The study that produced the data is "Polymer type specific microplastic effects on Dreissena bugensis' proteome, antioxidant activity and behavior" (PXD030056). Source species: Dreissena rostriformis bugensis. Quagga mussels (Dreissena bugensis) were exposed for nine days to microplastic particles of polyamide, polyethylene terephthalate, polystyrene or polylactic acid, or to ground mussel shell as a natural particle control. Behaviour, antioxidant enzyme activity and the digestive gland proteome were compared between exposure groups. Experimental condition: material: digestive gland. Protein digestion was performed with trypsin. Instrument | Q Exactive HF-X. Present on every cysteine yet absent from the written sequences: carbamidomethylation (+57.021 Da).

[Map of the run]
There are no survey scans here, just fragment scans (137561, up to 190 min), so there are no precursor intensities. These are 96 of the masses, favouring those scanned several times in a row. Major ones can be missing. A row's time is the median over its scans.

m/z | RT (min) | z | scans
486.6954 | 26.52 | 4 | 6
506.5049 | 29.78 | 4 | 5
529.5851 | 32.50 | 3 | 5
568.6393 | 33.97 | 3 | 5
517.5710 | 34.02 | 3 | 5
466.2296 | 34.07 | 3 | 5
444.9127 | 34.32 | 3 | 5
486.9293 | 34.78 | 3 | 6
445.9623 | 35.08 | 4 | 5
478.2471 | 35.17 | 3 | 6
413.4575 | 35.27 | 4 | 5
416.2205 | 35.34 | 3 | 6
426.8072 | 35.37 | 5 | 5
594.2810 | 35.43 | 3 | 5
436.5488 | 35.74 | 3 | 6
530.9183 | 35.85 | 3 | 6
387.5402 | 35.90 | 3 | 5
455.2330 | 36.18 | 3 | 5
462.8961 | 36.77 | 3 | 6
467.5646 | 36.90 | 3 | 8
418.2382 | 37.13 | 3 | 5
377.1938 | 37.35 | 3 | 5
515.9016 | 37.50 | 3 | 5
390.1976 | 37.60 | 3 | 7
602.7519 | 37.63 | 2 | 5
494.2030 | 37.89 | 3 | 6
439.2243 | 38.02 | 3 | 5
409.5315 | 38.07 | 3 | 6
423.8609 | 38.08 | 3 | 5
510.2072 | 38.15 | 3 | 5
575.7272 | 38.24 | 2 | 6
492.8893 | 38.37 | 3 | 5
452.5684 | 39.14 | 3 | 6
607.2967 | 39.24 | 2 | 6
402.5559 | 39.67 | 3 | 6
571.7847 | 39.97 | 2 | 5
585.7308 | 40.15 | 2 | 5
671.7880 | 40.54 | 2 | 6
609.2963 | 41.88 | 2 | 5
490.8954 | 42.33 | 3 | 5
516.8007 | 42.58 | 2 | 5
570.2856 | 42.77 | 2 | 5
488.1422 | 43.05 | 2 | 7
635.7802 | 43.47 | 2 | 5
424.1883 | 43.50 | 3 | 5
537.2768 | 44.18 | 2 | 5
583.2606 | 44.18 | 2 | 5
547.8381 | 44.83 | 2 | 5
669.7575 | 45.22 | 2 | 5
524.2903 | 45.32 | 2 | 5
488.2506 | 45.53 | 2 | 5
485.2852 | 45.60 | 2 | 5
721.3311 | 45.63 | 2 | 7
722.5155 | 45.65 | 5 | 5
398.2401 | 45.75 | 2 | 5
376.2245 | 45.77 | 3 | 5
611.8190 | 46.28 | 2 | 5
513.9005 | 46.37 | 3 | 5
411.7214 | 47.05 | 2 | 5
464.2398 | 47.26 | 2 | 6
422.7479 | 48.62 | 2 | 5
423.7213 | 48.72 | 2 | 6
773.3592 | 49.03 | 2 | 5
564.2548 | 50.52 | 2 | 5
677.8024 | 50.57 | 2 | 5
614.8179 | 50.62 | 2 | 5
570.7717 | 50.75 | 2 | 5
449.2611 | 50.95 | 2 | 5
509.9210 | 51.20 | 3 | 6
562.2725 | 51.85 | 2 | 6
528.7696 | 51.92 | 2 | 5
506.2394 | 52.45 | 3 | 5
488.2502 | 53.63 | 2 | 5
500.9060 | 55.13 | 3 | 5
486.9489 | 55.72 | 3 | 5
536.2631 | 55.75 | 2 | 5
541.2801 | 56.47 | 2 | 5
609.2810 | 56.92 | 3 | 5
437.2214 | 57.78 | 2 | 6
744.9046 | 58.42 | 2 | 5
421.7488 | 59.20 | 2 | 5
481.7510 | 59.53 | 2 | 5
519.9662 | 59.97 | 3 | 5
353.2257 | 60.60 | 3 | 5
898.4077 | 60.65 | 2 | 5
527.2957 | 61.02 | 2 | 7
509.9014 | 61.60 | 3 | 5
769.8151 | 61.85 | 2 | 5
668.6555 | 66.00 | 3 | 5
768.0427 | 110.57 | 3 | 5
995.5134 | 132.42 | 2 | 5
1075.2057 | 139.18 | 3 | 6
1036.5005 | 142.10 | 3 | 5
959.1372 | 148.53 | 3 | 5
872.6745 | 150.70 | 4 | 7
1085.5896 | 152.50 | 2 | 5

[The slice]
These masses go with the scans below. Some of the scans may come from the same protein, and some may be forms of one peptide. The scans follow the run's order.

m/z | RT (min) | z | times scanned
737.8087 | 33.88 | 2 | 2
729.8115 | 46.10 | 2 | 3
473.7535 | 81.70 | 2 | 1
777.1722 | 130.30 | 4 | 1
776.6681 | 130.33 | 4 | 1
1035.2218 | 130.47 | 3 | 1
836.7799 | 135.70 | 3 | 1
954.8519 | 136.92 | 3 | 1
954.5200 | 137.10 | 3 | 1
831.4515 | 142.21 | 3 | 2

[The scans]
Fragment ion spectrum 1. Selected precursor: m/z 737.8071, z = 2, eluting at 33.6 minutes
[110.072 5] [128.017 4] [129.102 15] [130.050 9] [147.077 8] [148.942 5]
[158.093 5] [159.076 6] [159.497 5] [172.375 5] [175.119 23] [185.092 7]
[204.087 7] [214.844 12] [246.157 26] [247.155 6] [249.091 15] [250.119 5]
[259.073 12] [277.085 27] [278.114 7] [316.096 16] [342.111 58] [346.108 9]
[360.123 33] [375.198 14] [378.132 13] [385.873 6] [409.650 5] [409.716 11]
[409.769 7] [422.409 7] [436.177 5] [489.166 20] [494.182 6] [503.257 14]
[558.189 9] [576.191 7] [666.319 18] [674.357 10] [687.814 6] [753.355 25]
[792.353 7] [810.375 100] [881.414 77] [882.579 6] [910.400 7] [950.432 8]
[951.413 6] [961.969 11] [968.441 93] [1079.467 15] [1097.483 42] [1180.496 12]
Suggested sequence: ETM[+15.9949]ESAGSYQEAR
Confidence: 98%
Peak assignments: 158.093 is y1-NH3 | 159.076 is internal SA | 175.119 is y1 | 246.157 is y2 | 249.091 is internal TM[+15.9949] | 259.073 is internal M[+15.9949]E-H2O | 277.085 is internal M[+15.9949]E | 360.123 is b3-H2O | 375.198 is y3 | 378.132 is b3 | 489.166 is b4-H2O | 503.257 is y4 | 576.191 is b5-H2O | 666.319 is y5 | 753.355 is y6 | 792.353 is y7-H2O | 810.375 is y7 | 881.414 is y8 | 950.432 is y9-H2O | 951.413 is y9-NH3 | 968.441 is y9 | 1079.467 is y10-H2O | 1097.483 is y10

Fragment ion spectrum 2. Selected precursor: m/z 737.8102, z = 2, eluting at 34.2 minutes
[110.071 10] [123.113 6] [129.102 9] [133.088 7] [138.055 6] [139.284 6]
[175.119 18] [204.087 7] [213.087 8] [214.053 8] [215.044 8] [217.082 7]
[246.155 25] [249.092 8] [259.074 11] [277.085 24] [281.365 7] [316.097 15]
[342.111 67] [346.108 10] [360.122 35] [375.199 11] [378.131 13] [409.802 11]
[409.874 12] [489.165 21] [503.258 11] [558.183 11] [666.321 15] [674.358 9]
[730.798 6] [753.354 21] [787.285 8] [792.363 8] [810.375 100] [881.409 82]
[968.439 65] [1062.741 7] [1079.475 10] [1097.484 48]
Same precursor as scan 1. The peaks in common include that scan's y3, y4, y5, y6, y7, y8, y9 and y10.
Suggested sequence: ETM[+15.9949]ESAGSYQEAR
Confidence: 99%
Peak assignments: 175.119 is y1 | 213.087 is b2-H2O | 217.082 is internal ES | 246.155 is y2 | 249.092 is internal TM[+15.9949] | 259.074 is internal M[+15.9949]E-H2O | 277.085 is internal M[+15.9949]E | 360.122 is b3-H2O | 375.199 is y3 | 378.131 is b3 | 489.165 is b4-H2O | 503.258 is y4 | 666.321 is y5 | 753.354 is y6 | 792.363 is y7-H2O | 810.375 is y7 | 881.409 is y8 | 968.439 is y9 | 1079.475 is y10-H2O | 1097.484 is y10

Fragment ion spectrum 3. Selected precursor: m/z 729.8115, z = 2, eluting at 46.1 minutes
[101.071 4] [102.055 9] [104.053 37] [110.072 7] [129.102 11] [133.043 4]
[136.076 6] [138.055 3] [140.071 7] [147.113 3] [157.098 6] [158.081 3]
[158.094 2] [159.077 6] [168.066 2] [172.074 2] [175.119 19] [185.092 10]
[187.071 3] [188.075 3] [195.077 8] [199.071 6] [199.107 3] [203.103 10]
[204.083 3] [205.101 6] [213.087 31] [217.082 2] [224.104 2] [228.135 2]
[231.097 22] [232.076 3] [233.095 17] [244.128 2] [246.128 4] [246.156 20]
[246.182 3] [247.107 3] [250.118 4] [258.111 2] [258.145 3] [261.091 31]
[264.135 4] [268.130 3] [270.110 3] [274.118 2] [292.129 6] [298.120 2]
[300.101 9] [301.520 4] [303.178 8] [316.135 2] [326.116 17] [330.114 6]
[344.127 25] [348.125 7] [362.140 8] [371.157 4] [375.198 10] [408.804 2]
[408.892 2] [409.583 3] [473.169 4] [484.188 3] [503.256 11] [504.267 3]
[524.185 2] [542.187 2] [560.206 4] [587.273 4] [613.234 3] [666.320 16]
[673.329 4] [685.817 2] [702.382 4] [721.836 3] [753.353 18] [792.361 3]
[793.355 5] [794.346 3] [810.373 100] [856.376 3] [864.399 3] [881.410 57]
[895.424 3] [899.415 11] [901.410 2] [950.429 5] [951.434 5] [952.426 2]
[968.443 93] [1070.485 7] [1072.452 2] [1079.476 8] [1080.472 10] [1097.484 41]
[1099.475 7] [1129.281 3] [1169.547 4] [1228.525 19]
Compared with scan 1, the neutral mass is about 15.99 Da lighter. Shared peaks include scan 1's y3, y4, y5, y6, y7, y8, y9 and y10. Moved by the same mass: scan 1's b3 to 362.140.
Suggested sequence: ETMESAGSYQEAR
Confidence: 99%
Peak assignments: 101.071 is imm Q | 102.055 is a1 | 104.053 is imm M | 136.076 is imm Y | 158.094 is y1-NH3 | 159.077 is internal SA | 175.119 is y1 | 199.071 is internal ES-H2O | 203.103 is a2 | 205.101 is internal TM-CO | 213.087 is b2-H2O | 217.082 is internal ES | 231.097 is b2 | 233.095 is internal TM | 246.156 is y2 | 261.091 is internal ME | 264.135 is internal YQ-CO | 292.129 is internal YQ | 330.114 is internal MES-H2O | 344.127 is b3-H2O | 348.125 is internal MES | 362.140 is b3 | 375.198 is y3 | 473.169 is b4-H2O | 503.256 is y4 | 560.206 is b5-H2O | 666.320 is y5 | 753.353 is y6 | 792.361 is y7-H2O | 810.373 is y7 | 881.410 is y8 | 950.429 is y9-H2O | 951.434 is y9-H2O iso1 | 968.443 is y9 | 1079.476 is y10-H2O | 1080.472 is y10-H2O iso1 | 1097.484 is y10 | 1228.525 is y11

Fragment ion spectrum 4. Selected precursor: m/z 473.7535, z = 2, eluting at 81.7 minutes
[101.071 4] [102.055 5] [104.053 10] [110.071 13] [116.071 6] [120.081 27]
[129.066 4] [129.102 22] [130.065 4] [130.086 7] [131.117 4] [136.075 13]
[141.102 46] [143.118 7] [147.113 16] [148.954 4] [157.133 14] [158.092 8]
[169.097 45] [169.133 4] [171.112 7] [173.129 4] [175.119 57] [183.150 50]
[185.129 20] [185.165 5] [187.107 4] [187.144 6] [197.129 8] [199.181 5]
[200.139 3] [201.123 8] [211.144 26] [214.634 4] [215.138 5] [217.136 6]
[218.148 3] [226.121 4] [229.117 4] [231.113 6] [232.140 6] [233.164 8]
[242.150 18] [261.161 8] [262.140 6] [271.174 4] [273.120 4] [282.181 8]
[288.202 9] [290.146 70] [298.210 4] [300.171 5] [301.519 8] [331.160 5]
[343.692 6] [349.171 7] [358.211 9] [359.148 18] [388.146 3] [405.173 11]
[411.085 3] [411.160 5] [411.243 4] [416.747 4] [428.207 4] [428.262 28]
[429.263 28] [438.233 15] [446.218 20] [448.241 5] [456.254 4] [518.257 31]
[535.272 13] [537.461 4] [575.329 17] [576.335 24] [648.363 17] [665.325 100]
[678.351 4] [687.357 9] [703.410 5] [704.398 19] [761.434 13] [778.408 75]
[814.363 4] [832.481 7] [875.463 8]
Suggested sequence: APLFLDDR
Confidence: 99%
Peak assignments: 120.081 is imm F | 141.102 is a2 | 158.092 is y1-NH3 | 169.097 is b2 | 175.119 is y1 | 183.150 is internal PL-CO | 201.123 is internal LD-CO | 211.144 is internal PL | 229.117 is internal LD | 233.164 is internal LF-CO | 261.161 is internal LF | 273.120 is y2-NH3 | 282.181 is b3 | 290.146 is y2 | 358.211 is internal PLF | 388.146 is y3-NH3 | 405.173 is y3 | 411.243 is b4-H2O | 438.233 is y7²⁺ | 518.257 is y4 | 665.325 is y5 | 778.408 is y6 | 875.463 is y7

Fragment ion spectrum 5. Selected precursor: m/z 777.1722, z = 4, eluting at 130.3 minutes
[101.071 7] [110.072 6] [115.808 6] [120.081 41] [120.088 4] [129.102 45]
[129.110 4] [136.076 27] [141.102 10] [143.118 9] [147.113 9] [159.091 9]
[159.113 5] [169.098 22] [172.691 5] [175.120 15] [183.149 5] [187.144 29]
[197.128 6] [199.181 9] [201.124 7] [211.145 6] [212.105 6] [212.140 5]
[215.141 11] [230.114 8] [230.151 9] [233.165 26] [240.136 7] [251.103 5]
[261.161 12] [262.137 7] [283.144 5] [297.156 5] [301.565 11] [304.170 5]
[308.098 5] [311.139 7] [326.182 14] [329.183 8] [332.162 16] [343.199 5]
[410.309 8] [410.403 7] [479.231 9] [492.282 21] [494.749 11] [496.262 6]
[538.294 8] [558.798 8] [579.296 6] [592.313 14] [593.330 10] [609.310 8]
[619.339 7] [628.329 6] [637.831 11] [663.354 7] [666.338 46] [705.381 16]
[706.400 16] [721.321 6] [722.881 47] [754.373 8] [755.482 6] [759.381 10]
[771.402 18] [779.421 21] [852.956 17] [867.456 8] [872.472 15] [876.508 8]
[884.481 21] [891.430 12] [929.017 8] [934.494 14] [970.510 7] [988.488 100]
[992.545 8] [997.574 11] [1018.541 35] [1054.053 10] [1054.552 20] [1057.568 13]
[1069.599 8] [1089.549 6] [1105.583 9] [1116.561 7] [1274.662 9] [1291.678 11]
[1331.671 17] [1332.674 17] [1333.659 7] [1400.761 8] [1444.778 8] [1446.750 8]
Suggested sequence: DKLANTQLIAPAYFILGGTKPGEGCVITR as its M+2 isotope
Confidence: 98%
Peak assignments: 101.071 is imm Q | 120.081 is imm F | 136.076 is imm Y | 141.102 is internal AP-CO | 169.098 is internal AP | 175.120 is y1 | 187.144 is internal IT-CO | 197.128 is internal IT-H2O | 212.105 is internal TQ-H2O | 212.140 is internal TK-H2O | 215.141 is internal IT | 230.114 is internal TQ | 230.151 is internal TK | 233.165 is internal FI-CO | 240.136 is internal APA | 261.161 is internal FI | 283.144 is internal YF-CO | 311.139 is internal YF | 329.183 is internal LGGT | 332.162 is internal PAY | 343.199 is internal TQL | 479.231 is internal PAYF | 494.749 is y9²⁺ | 558.798 is y10²⁺ | 592.313 is internal PAYFI | 609.310 is y11²⁺ | 637.831 is y12²⁺ | 666.338 is y13²⁺ | 705.381 is y6 | 722.881 is y14²⁺ | 754.373 is b7-NH3 | 771.402 is b7 | 779.421 is y15²⁺ | 852.956 is y16²⁺ | 867.456 is b8-NH3 | 884.481 is b8 | 891.430 is y8 | 934.494 is y17²⁺ | 988.488 is y9 | 997.574 is b9 | 1018.541 is y19²⁺ | 1054.053 is y20²⁺ | 1054.552 is y20²⁺ iso1 | 1116.561 is y10 | 1274.662 is y12 | 1331.671 is y13 | 1332.674 is y13 iso1 | 1444.778 is y14

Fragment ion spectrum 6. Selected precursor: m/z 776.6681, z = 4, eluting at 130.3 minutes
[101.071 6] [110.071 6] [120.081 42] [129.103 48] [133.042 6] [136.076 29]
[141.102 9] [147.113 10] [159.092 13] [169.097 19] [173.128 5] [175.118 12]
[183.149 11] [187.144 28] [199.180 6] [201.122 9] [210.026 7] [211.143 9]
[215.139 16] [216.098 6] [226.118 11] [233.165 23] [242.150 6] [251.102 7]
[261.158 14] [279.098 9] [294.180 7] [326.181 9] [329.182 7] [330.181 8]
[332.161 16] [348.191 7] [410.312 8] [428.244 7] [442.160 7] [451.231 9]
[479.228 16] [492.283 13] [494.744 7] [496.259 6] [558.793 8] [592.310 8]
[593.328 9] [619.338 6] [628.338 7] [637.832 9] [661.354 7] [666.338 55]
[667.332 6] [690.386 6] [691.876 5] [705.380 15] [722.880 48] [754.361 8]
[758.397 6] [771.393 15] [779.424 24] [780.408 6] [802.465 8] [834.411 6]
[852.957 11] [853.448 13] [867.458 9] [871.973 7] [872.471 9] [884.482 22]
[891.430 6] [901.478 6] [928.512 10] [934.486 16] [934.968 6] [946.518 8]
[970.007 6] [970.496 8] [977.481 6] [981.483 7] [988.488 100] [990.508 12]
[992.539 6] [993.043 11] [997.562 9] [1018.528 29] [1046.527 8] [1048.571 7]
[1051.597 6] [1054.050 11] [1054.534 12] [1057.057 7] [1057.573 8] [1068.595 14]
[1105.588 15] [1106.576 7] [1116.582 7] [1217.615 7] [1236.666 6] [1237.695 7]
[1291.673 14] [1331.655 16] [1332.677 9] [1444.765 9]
Suggested sequence: DKLANTQLIAPAYFILGGTKPGEGCVITR
Confidence: 99%
Peak assignments: 101.071 is imm Q | 120.081 is imm F | 133.042 is imm C(cam) | 136.076 is imm Y | 141.102 is internal AP-CO | 169.097 is internal AP | 175.118 is y1 | 187.144 is internal IT-CO | 215.139 is internal IT | 216.098 is internal NT | 226.118 is b2-H2O | 233.165 is internal FI-CO | 242.150 is internal QL | 261.158 is internal FI | 329.182 is internal LGGT | 332.161 is internal PAY | 428.244 is b4 | 479.228 is internal PAYF | 494.744 is y9²⁺ | 558.793 is y10²⁺ | 592.310 is internal PAYFI | 637.832 is y12²⁺ | 666.338 is y13²⁺ | 691.876 is b13-NH3²⁺ | 705.380 is y6 | 722.880 is y14²⁺ | 754.361 is b7-NH3 | 771.393 is b7 | 779.424 is y15²⁺ | 834.411 is y7 | 852.957 is y16²⁺ | 867.458 is b8-NH3 | 884.482 is b8 | 891.430 is y8 | 934.486 is y17²⁺ | 970.007 is y18²⁺ | 988.488 is y9 | 997.562 is b9 | 1018.528 is y19²⁺ | 1054.050 is y20²⁺ | 1068.595 is b10 | 1116.582 is y10 | 1217.615 is y11 | 1331.655 is y13 | 1444.765 is y14

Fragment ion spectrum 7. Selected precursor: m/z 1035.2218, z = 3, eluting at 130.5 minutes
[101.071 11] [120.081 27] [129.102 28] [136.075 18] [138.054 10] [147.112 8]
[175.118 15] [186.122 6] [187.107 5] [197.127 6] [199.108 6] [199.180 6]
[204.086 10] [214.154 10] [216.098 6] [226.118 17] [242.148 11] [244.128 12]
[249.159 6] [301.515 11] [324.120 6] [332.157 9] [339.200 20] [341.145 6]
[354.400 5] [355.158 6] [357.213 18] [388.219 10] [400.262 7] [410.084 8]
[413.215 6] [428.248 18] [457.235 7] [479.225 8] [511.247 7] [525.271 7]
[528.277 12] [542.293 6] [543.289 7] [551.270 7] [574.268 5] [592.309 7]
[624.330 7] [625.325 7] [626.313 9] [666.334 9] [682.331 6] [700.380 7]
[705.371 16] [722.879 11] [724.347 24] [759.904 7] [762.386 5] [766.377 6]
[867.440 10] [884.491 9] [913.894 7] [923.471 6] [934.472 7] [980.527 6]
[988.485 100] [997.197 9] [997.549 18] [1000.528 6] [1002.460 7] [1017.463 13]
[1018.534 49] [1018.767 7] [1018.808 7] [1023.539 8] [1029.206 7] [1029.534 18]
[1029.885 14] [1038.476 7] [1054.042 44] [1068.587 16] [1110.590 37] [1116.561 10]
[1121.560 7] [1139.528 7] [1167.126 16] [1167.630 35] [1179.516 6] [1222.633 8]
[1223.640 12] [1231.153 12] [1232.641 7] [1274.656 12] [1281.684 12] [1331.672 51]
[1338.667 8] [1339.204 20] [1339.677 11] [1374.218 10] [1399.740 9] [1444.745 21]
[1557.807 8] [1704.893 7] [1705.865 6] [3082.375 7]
Same neutral mass as scan 6, at another charge and at about the same time. The peaks in common include that scan's y10, y13, y13²⁺, y14, y14²⁺, y17²⁺, y19²⁺ and y20²⁺.
Suggested sequence: DKLANTQLIAPAYFILGGTKPGEGCVITR
Confidence: 99%
Peak assignments: 101.071 is imm Q | 120.081 is imm F | 136.075 is imm Y | 175.118 is y1 | 186.122 is y3-H2O²⁺ | 214.154 is internal QL-CO | 216.098 is internal NT | 226.118 is b2-H2O | 242.148 is internal QL | 244.128 is b2 | 332.157 is internal PAY | 339.200 is b3-H2O | 341.145 is internal PGEG | 357.213 is b3 | 428.248 is b4 | 457.235 is internal NTQL | 479.225 is internal PAYF | 525.271 is b5-NH3 | 542.293 is b5 | 592.309 is internal PAYFI | 625.325 is b6-H2O | 626.313 is b6-NH3 | 666.334 is y13²⁺ | 700.380 is b13²⁺ | 705.371 is y6 | 722.879 is y14²⁺ | 867.440 is b8-NH3 | 884.491 is b8 | 934.472 is y17²⁺ | 980.527 is b9-NH3 | 988.485 is y9 | 997.549 is b9 | 1018.534 is y19²⁺ | 1029.206 is p-H2O³⁺ | 1029.534 is p-NH3³⁺ | 1054.042 is y20²⁺ | 1068.587 is b10 | 1110.590 is y21²⁺ | 1116.561 is y10 | 1167.126 is y22²⁺ | 1167.630 is y22²⁺ iso1 | 1222.633 is y23-NH3²⁺ | 1231.153 is y23²⁺ | 1274.656 is y12 | 1281.684 is y24²⁺ | 1331.672 is y13 | 1374.218 is y26²⁺ | 1399.740 is b13 | 1444.745 is y14 | 1557.807 is y15 | 1704.893 is y16

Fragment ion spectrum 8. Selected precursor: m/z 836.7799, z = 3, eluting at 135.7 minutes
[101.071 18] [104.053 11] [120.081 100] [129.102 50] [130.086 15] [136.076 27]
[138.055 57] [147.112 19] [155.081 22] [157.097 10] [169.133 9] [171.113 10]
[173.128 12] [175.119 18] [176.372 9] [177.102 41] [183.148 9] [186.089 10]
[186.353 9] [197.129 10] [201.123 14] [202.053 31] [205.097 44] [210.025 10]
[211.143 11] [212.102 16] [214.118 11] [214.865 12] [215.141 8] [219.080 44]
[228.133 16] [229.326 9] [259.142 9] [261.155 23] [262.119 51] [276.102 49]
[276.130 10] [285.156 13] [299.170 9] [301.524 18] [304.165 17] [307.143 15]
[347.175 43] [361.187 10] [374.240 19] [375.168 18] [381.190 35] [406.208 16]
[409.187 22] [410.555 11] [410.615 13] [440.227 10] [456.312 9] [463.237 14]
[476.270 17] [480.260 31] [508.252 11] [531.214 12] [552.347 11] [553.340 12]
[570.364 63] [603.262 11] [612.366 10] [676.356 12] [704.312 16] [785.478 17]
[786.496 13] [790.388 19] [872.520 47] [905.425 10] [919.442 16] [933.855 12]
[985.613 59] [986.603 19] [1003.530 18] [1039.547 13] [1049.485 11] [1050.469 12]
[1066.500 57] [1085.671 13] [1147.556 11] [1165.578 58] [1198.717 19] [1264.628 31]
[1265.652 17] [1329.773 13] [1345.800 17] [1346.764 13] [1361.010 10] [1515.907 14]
Suggested sequence: AM[+15.9949]GVQNTGFAGLFNVLSSKPVLNK
Confidence: 99%
Peak assignments: 101.071 is imm Q | 104.053 is imm M | 120.081 is imm F | 129.102 is y1-H2O | 130.086 is y1-NH3 | 147.112 is y1 | 155.081 is b2-CH4SO | 212.102 is b3-CH4SO | 219.080 is b2 | 261.155 is y2 | 276.102 is b3 | 285.156 is internal GVQ | 347.175 is a4 | 361.187 is internal FNV | 374.240 is y3 | 375.168 is b4 | 553.340 is y5-NH3 | 570.364 is y5 | 785.478 is y7 | 872.520 is y8 | 985.613 is y9 | 1050.469 is b11 | 1198.717 is y11 | 1345.800 is y12 | 1515.907 is y14
Another precursor seems to contribute: GFGFVVFENAESLEK [z=2] - 205.097 is b2 | 262.119 is b3 | 409.187 is b4 | 476.270 is y4 | 508.252 is b5 | 676.356 is y6 | 919.442 is y8 | 1066.500 is y9 | 1165.578 is y10

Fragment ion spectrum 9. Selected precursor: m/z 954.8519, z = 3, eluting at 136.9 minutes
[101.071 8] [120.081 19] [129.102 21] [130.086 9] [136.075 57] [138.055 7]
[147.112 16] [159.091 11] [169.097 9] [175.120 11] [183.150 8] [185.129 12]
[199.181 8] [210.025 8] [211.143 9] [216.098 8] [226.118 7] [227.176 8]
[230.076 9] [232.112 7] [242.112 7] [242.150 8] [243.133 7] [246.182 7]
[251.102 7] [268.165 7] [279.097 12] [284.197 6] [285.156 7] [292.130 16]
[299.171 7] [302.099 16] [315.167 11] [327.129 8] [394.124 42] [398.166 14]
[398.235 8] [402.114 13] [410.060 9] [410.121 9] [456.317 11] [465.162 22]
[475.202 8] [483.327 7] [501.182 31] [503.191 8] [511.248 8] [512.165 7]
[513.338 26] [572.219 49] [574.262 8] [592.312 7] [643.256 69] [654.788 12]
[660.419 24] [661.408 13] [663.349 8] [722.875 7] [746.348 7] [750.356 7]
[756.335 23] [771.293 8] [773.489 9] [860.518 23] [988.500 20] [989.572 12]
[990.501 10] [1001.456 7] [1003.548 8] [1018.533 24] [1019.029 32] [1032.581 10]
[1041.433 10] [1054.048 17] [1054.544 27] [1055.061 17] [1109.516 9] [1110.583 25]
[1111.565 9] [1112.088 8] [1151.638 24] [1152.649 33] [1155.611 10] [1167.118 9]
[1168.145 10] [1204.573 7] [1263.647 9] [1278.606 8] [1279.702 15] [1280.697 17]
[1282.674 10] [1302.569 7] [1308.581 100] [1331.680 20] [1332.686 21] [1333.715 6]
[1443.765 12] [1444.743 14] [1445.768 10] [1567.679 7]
Suggested sequence: LANTQLIAPAYFILGGTKPGEGCVITR as its M+2 isotope
Confidence: 85%
Other candidates: another sequence or form [15%]
Peak assignments: 101.071 is imm Q | 120.081 is imm F | 136.075 is imm Y | 175.120 is y1 | 185.129 is b2 | 299.171 is b3 | 511.248 is b5-NH3 | 722.875 is y14²⁺ | 988.500 is y9 | 1018.533 is y19²⁺ | 1019.029 is y19²⁺ iso1 | 1054.048 is y20²⁺ | 1054.544 is y20²⁺ iso1 | 1110.583 is y21²⁺ | 1167.118 is y22²⁺ | 1331.680 is y13 | 1332.686 is y13 iso1 | 1444.743 is y14

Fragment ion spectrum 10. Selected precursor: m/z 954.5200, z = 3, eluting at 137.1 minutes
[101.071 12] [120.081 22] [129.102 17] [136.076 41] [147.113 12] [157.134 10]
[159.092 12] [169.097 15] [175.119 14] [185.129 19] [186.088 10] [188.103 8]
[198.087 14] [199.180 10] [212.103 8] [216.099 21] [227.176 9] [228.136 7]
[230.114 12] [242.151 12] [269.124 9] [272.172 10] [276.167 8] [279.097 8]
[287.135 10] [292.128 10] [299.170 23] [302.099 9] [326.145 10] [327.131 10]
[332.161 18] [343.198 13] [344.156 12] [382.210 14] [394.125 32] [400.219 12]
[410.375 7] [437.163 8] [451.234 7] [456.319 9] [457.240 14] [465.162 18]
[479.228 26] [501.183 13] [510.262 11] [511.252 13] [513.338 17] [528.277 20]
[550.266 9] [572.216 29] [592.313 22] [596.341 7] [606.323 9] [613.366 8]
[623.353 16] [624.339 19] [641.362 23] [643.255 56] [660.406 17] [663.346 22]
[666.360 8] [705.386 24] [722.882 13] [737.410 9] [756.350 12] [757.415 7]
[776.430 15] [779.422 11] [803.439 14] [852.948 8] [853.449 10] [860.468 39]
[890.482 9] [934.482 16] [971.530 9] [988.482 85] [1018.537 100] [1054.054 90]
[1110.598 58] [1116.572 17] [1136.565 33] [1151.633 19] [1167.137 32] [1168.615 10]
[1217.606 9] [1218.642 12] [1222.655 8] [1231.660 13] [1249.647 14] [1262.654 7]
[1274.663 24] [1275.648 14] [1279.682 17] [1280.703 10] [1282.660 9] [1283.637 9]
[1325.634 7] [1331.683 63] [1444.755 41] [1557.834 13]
Suggested sequence: LANTQLIAPAYFILGGTKPGEGCVITR as its M+1 isotope
Confidence: 99%
Peak assignments: 101.071 is imm Q | 120.081 is imm F | 136.076 is imm Y | 157.134 is a2 | 169.097 is internal AP | 175.119 is y1 | 185.129 is b2 | 186.088 is internal AN | 188.103 is internal NT-CO | 198.087 is internal NT-H2O | 199.180 is internal LI-CO | 212.103 is internal TQ-H2O | 216.099 is internal NT | 227.176 is internal LI | 228.136 is internal LGG | 230.114 is internal TQ | 242.151 is internal QL | 269.124 is internal ANT-H2O | 276.167 is y2 | 287.135 is internal ANT | 299.170 is b3 | 326.145 is internal NTQ-H2O | 332.161 is internal PAY | 343.198 is internal TQL | 344.156 is internal NTQ | 382.210 is b4-H2O | 400.219 is b4 | 457.240 is internal NTQL | 479.228 is internal PAYF | 510.262 is b5-H2O | 511.252 is b5-NH3 | 528.277 is b5 | 592.313 is internal PAYFI | 613.366 is a6 | 623.353 is b6-H2O | 624.339 is b6-NH3 | 641.362 is b6 | 722.882 is y14²⁺ | 737.410 is b7-NH3 | 779.422 is y15²⁺ | 852.948 is y16²⁺ | 853.449 is y16²⁺ iso1 | 934.482 is y17²⁺ | 988.482 is y9 | 1018.537 is y19²⁺ | 1054.054 is y20²⁺ | 1110.598 is y21²⁺ | 1116.572 is y10 | 1167.137 is y22²⁺ | 1222.655 is y23-NH3²⁺ | 1274.663 is y12 | 1331.683 is y13 | 1444.755 is y14 | 1557.834 is y15

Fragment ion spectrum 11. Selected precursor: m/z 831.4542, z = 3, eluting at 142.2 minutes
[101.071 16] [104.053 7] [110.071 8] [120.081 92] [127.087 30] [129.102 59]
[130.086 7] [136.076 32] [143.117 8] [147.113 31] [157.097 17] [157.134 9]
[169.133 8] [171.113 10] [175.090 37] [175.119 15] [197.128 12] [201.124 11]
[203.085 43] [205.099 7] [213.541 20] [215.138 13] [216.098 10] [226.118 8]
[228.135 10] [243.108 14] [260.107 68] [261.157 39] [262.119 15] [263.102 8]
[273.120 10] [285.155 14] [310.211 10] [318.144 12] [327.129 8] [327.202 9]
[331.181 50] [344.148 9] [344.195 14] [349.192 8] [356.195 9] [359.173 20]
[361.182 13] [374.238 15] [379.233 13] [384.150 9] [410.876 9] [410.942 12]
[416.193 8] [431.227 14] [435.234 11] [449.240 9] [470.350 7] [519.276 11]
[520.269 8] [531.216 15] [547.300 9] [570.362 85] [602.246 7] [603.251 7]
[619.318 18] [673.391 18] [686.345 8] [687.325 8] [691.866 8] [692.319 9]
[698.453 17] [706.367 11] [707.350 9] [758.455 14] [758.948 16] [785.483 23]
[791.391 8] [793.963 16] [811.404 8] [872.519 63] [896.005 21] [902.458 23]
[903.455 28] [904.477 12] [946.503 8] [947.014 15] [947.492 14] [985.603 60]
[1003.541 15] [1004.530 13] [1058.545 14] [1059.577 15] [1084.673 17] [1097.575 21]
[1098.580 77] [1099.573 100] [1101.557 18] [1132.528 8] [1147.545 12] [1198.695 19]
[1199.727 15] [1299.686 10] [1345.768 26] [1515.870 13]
Against scan 8, the neutral mass is about 15.98 Da lighter. Recurring here: scan 8's y1, y2, y3, y5, y7, y8, y9 and y11.
Suggested sequence: AMGVQNTGFAGLFNVLSSKPVLNK
Confidence: 90%
Peak assignments: 101.071 is imm Q | 104.053 is imm M | 120.081 is imm F | 129.102 is y1-H2O | 130.086 is y1-NH3 | 143.117 is internal GL-CO | 147.113 is y1 | 157.097 is internal GV | 169.133 is internal PV-CO | 171.113 is internal GL | 175.090 is a2 | 197.128 is internal PV | 201.124 is internal LS | 203.085 is b2 | 216.098 is internal NT | 228.135 is internal VQ | 243.108 is internal QN | 260.107 is b3 | 261.157 is y2 | 262.119 is internal FN | 273.120 is internal NTG | 285.155 is internal GVQ | 310.211 is internal PVL | 327.202 is internal NVL | 331.181 is a4 | 359.173 is b4 | 374.238 is y3 | 416.193 is internal MGVQ | 570.362 is y5 | 673.391 is y12²⁺ | 698.453 is y6 | 758.455 is y14²⁺ | 785.483 is y7 | 793.963 is y15²⁺ | 872.519 is y8 | 896.005 is y17²⁺ | 985.603 is y9 | 1003.541 is y19²⁺ | 1084.673 is y10 | 1147.545 is b12 | 1198.695 is y11 | 1345.768 is y12 | 1515.870 is y14

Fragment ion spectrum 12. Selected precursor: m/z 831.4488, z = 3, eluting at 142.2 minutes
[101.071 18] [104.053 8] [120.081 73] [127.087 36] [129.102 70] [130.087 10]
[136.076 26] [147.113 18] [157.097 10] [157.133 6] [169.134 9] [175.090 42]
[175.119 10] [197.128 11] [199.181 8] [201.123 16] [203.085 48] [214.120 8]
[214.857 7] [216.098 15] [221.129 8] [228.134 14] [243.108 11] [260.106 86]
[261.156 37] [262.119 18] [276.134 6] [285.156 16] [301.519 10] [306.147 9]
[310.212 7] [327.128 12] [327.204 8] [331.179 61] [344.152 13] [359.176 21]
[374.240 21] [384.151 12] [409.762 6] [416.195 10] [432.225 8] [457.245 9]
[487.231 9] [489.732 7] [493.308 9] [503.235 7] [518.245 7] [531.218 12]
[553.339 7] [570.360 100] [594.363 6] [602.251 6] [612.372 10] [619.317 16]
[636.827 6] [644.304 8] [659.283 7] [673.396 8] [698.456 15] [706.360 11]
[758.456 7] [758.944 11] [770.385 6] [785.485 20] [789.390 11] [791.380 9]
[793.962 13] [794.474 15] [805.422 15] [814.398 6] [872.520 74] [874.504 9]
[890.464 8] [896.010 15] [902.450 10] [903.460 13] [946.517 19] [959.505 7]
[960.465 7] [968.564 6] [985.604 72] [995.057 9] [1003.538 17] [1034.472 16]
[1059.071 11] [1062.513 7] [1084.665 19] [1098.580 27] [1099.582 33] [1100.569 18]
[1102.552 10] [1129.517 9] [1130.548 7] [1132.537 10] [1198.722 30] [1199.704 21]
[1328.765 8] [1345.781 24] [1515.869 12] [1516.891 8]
Same precursor as scan 11 and at about the same time. Recurring here: that scan's y9, y10, y12, y12²⁺, y14, y14²⁺, y15²⁺ and y17²⁺.
Suggested sequence: AMGVQNTGFAGLFNVLSSKPVLNK
Confidence: 99%
Peak assignments: 101.071 is imm Q | 104.053 is imm M | 120.081 is imm F | 129.102 is y1-H2O | 130.087 is y1-NH3 | 147.113 is y1 | 157.097 is internal GV | 169.134 is internal PV-CO | 175.090 is a2 | 197.128 is internal PV | 201.123 is internal LS | 203.085 is b2 | 214.120 is internal NV | 216.098 is internal NT | 228.134 is internal VQ | 243.108 is internal QN | 260.106 is b3 | 261.156 is y2 | 262.119 is internal FN | 276.134 is internal GFA | 285.156 is internal GVQ | 306.147 is internal TGF | 310.212 is internal PVL | 327.204 is internal NVL | 331.179 is a4 | 359.176 is b4 | 374.240 is y3 | 416.195 is internal MGVQ | 432.225 is internal GLFN | 487.231 is b5 | 493.308 is y9²⁺ | 553.339 is y5-NH3 | 570.360 is y5 | 673.396 is y12²⁺ | 698.456 is y6 | 758.456 is y14²⁺ | 785.485 is y7 | 793.962 is y15²⁺ | 872.520 is y8 | 896.010 is y17²⁺ | 968.564 is y9-NH3 | 985.604 is y9 | 1034.472 is b11 | 1059.071 is y20-NH3²⁺ | 1084.665 is y10 | 1198.722 is y11 | 1328.765 is y12-NH3 | 1345.781 is y12 | 1515.869 is y14

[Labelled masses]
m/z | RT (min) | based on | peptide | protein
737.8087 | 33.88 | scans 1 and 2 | ETM[+15.9949]ESAGSYQEAR | Acid ceramidase (A0A9D4QQL8)
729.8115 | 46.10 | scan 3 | ETMESAGSYQEAR | Acid ceramidase (A0A9D4QQL8)
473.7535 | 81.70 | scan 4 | APLFLDDR | Acid ceramidase (A0A9D4QQL8)
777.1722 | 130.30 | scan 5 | DKLANTQLIAPAYFILGGTKPGEGCVITR as its M+2 isotope | Acid ceramidase (A0A9D4QQL8)
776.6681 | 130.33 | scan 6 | DKLANTQLIAPAYFILGGTKPGEGCVITR | Acid ceramidase (A0A9D4QQL8)
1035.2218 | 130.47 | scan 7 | DKLANTQLIAPAYFILGGTKPGEGCVITR | Acid ceramidase (A0A9D4QQL8)
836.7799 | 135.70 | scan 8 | AM[+15.9949]GVQNTGFAGLFNVLSSKPVLNK | Acid ceramidase (A0A9D4QQL8)
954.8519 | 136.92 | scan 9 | LANTQLIAPAYFILGGTKPGEGCVITR as its M+2 isotope | Acid ceramidase (A0A9D4QQL8)
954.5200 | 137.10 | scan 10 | LANTQLIAPAYFILGGTKPGEGCVITR as its M+1 isotope | Acid ceramidase (A0A9D4QQL8)
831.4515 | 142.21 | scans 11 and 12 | AMGVQNTGFAGLFNVLSSKPVLNK | Acid ceramidase (A0A9D4QQL8)

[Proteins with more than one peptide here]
- Scans 1, 2, 3, 4, 5, 6, 7, 8, 9, 10, 11 and 12: 5 peptides of Acid ceramidase (DPMN_112154, A0A9D4QQL8, Dreissena polymorpha). These scans cover residues 244-285, 317-324 and 334-357 of its 386 residues.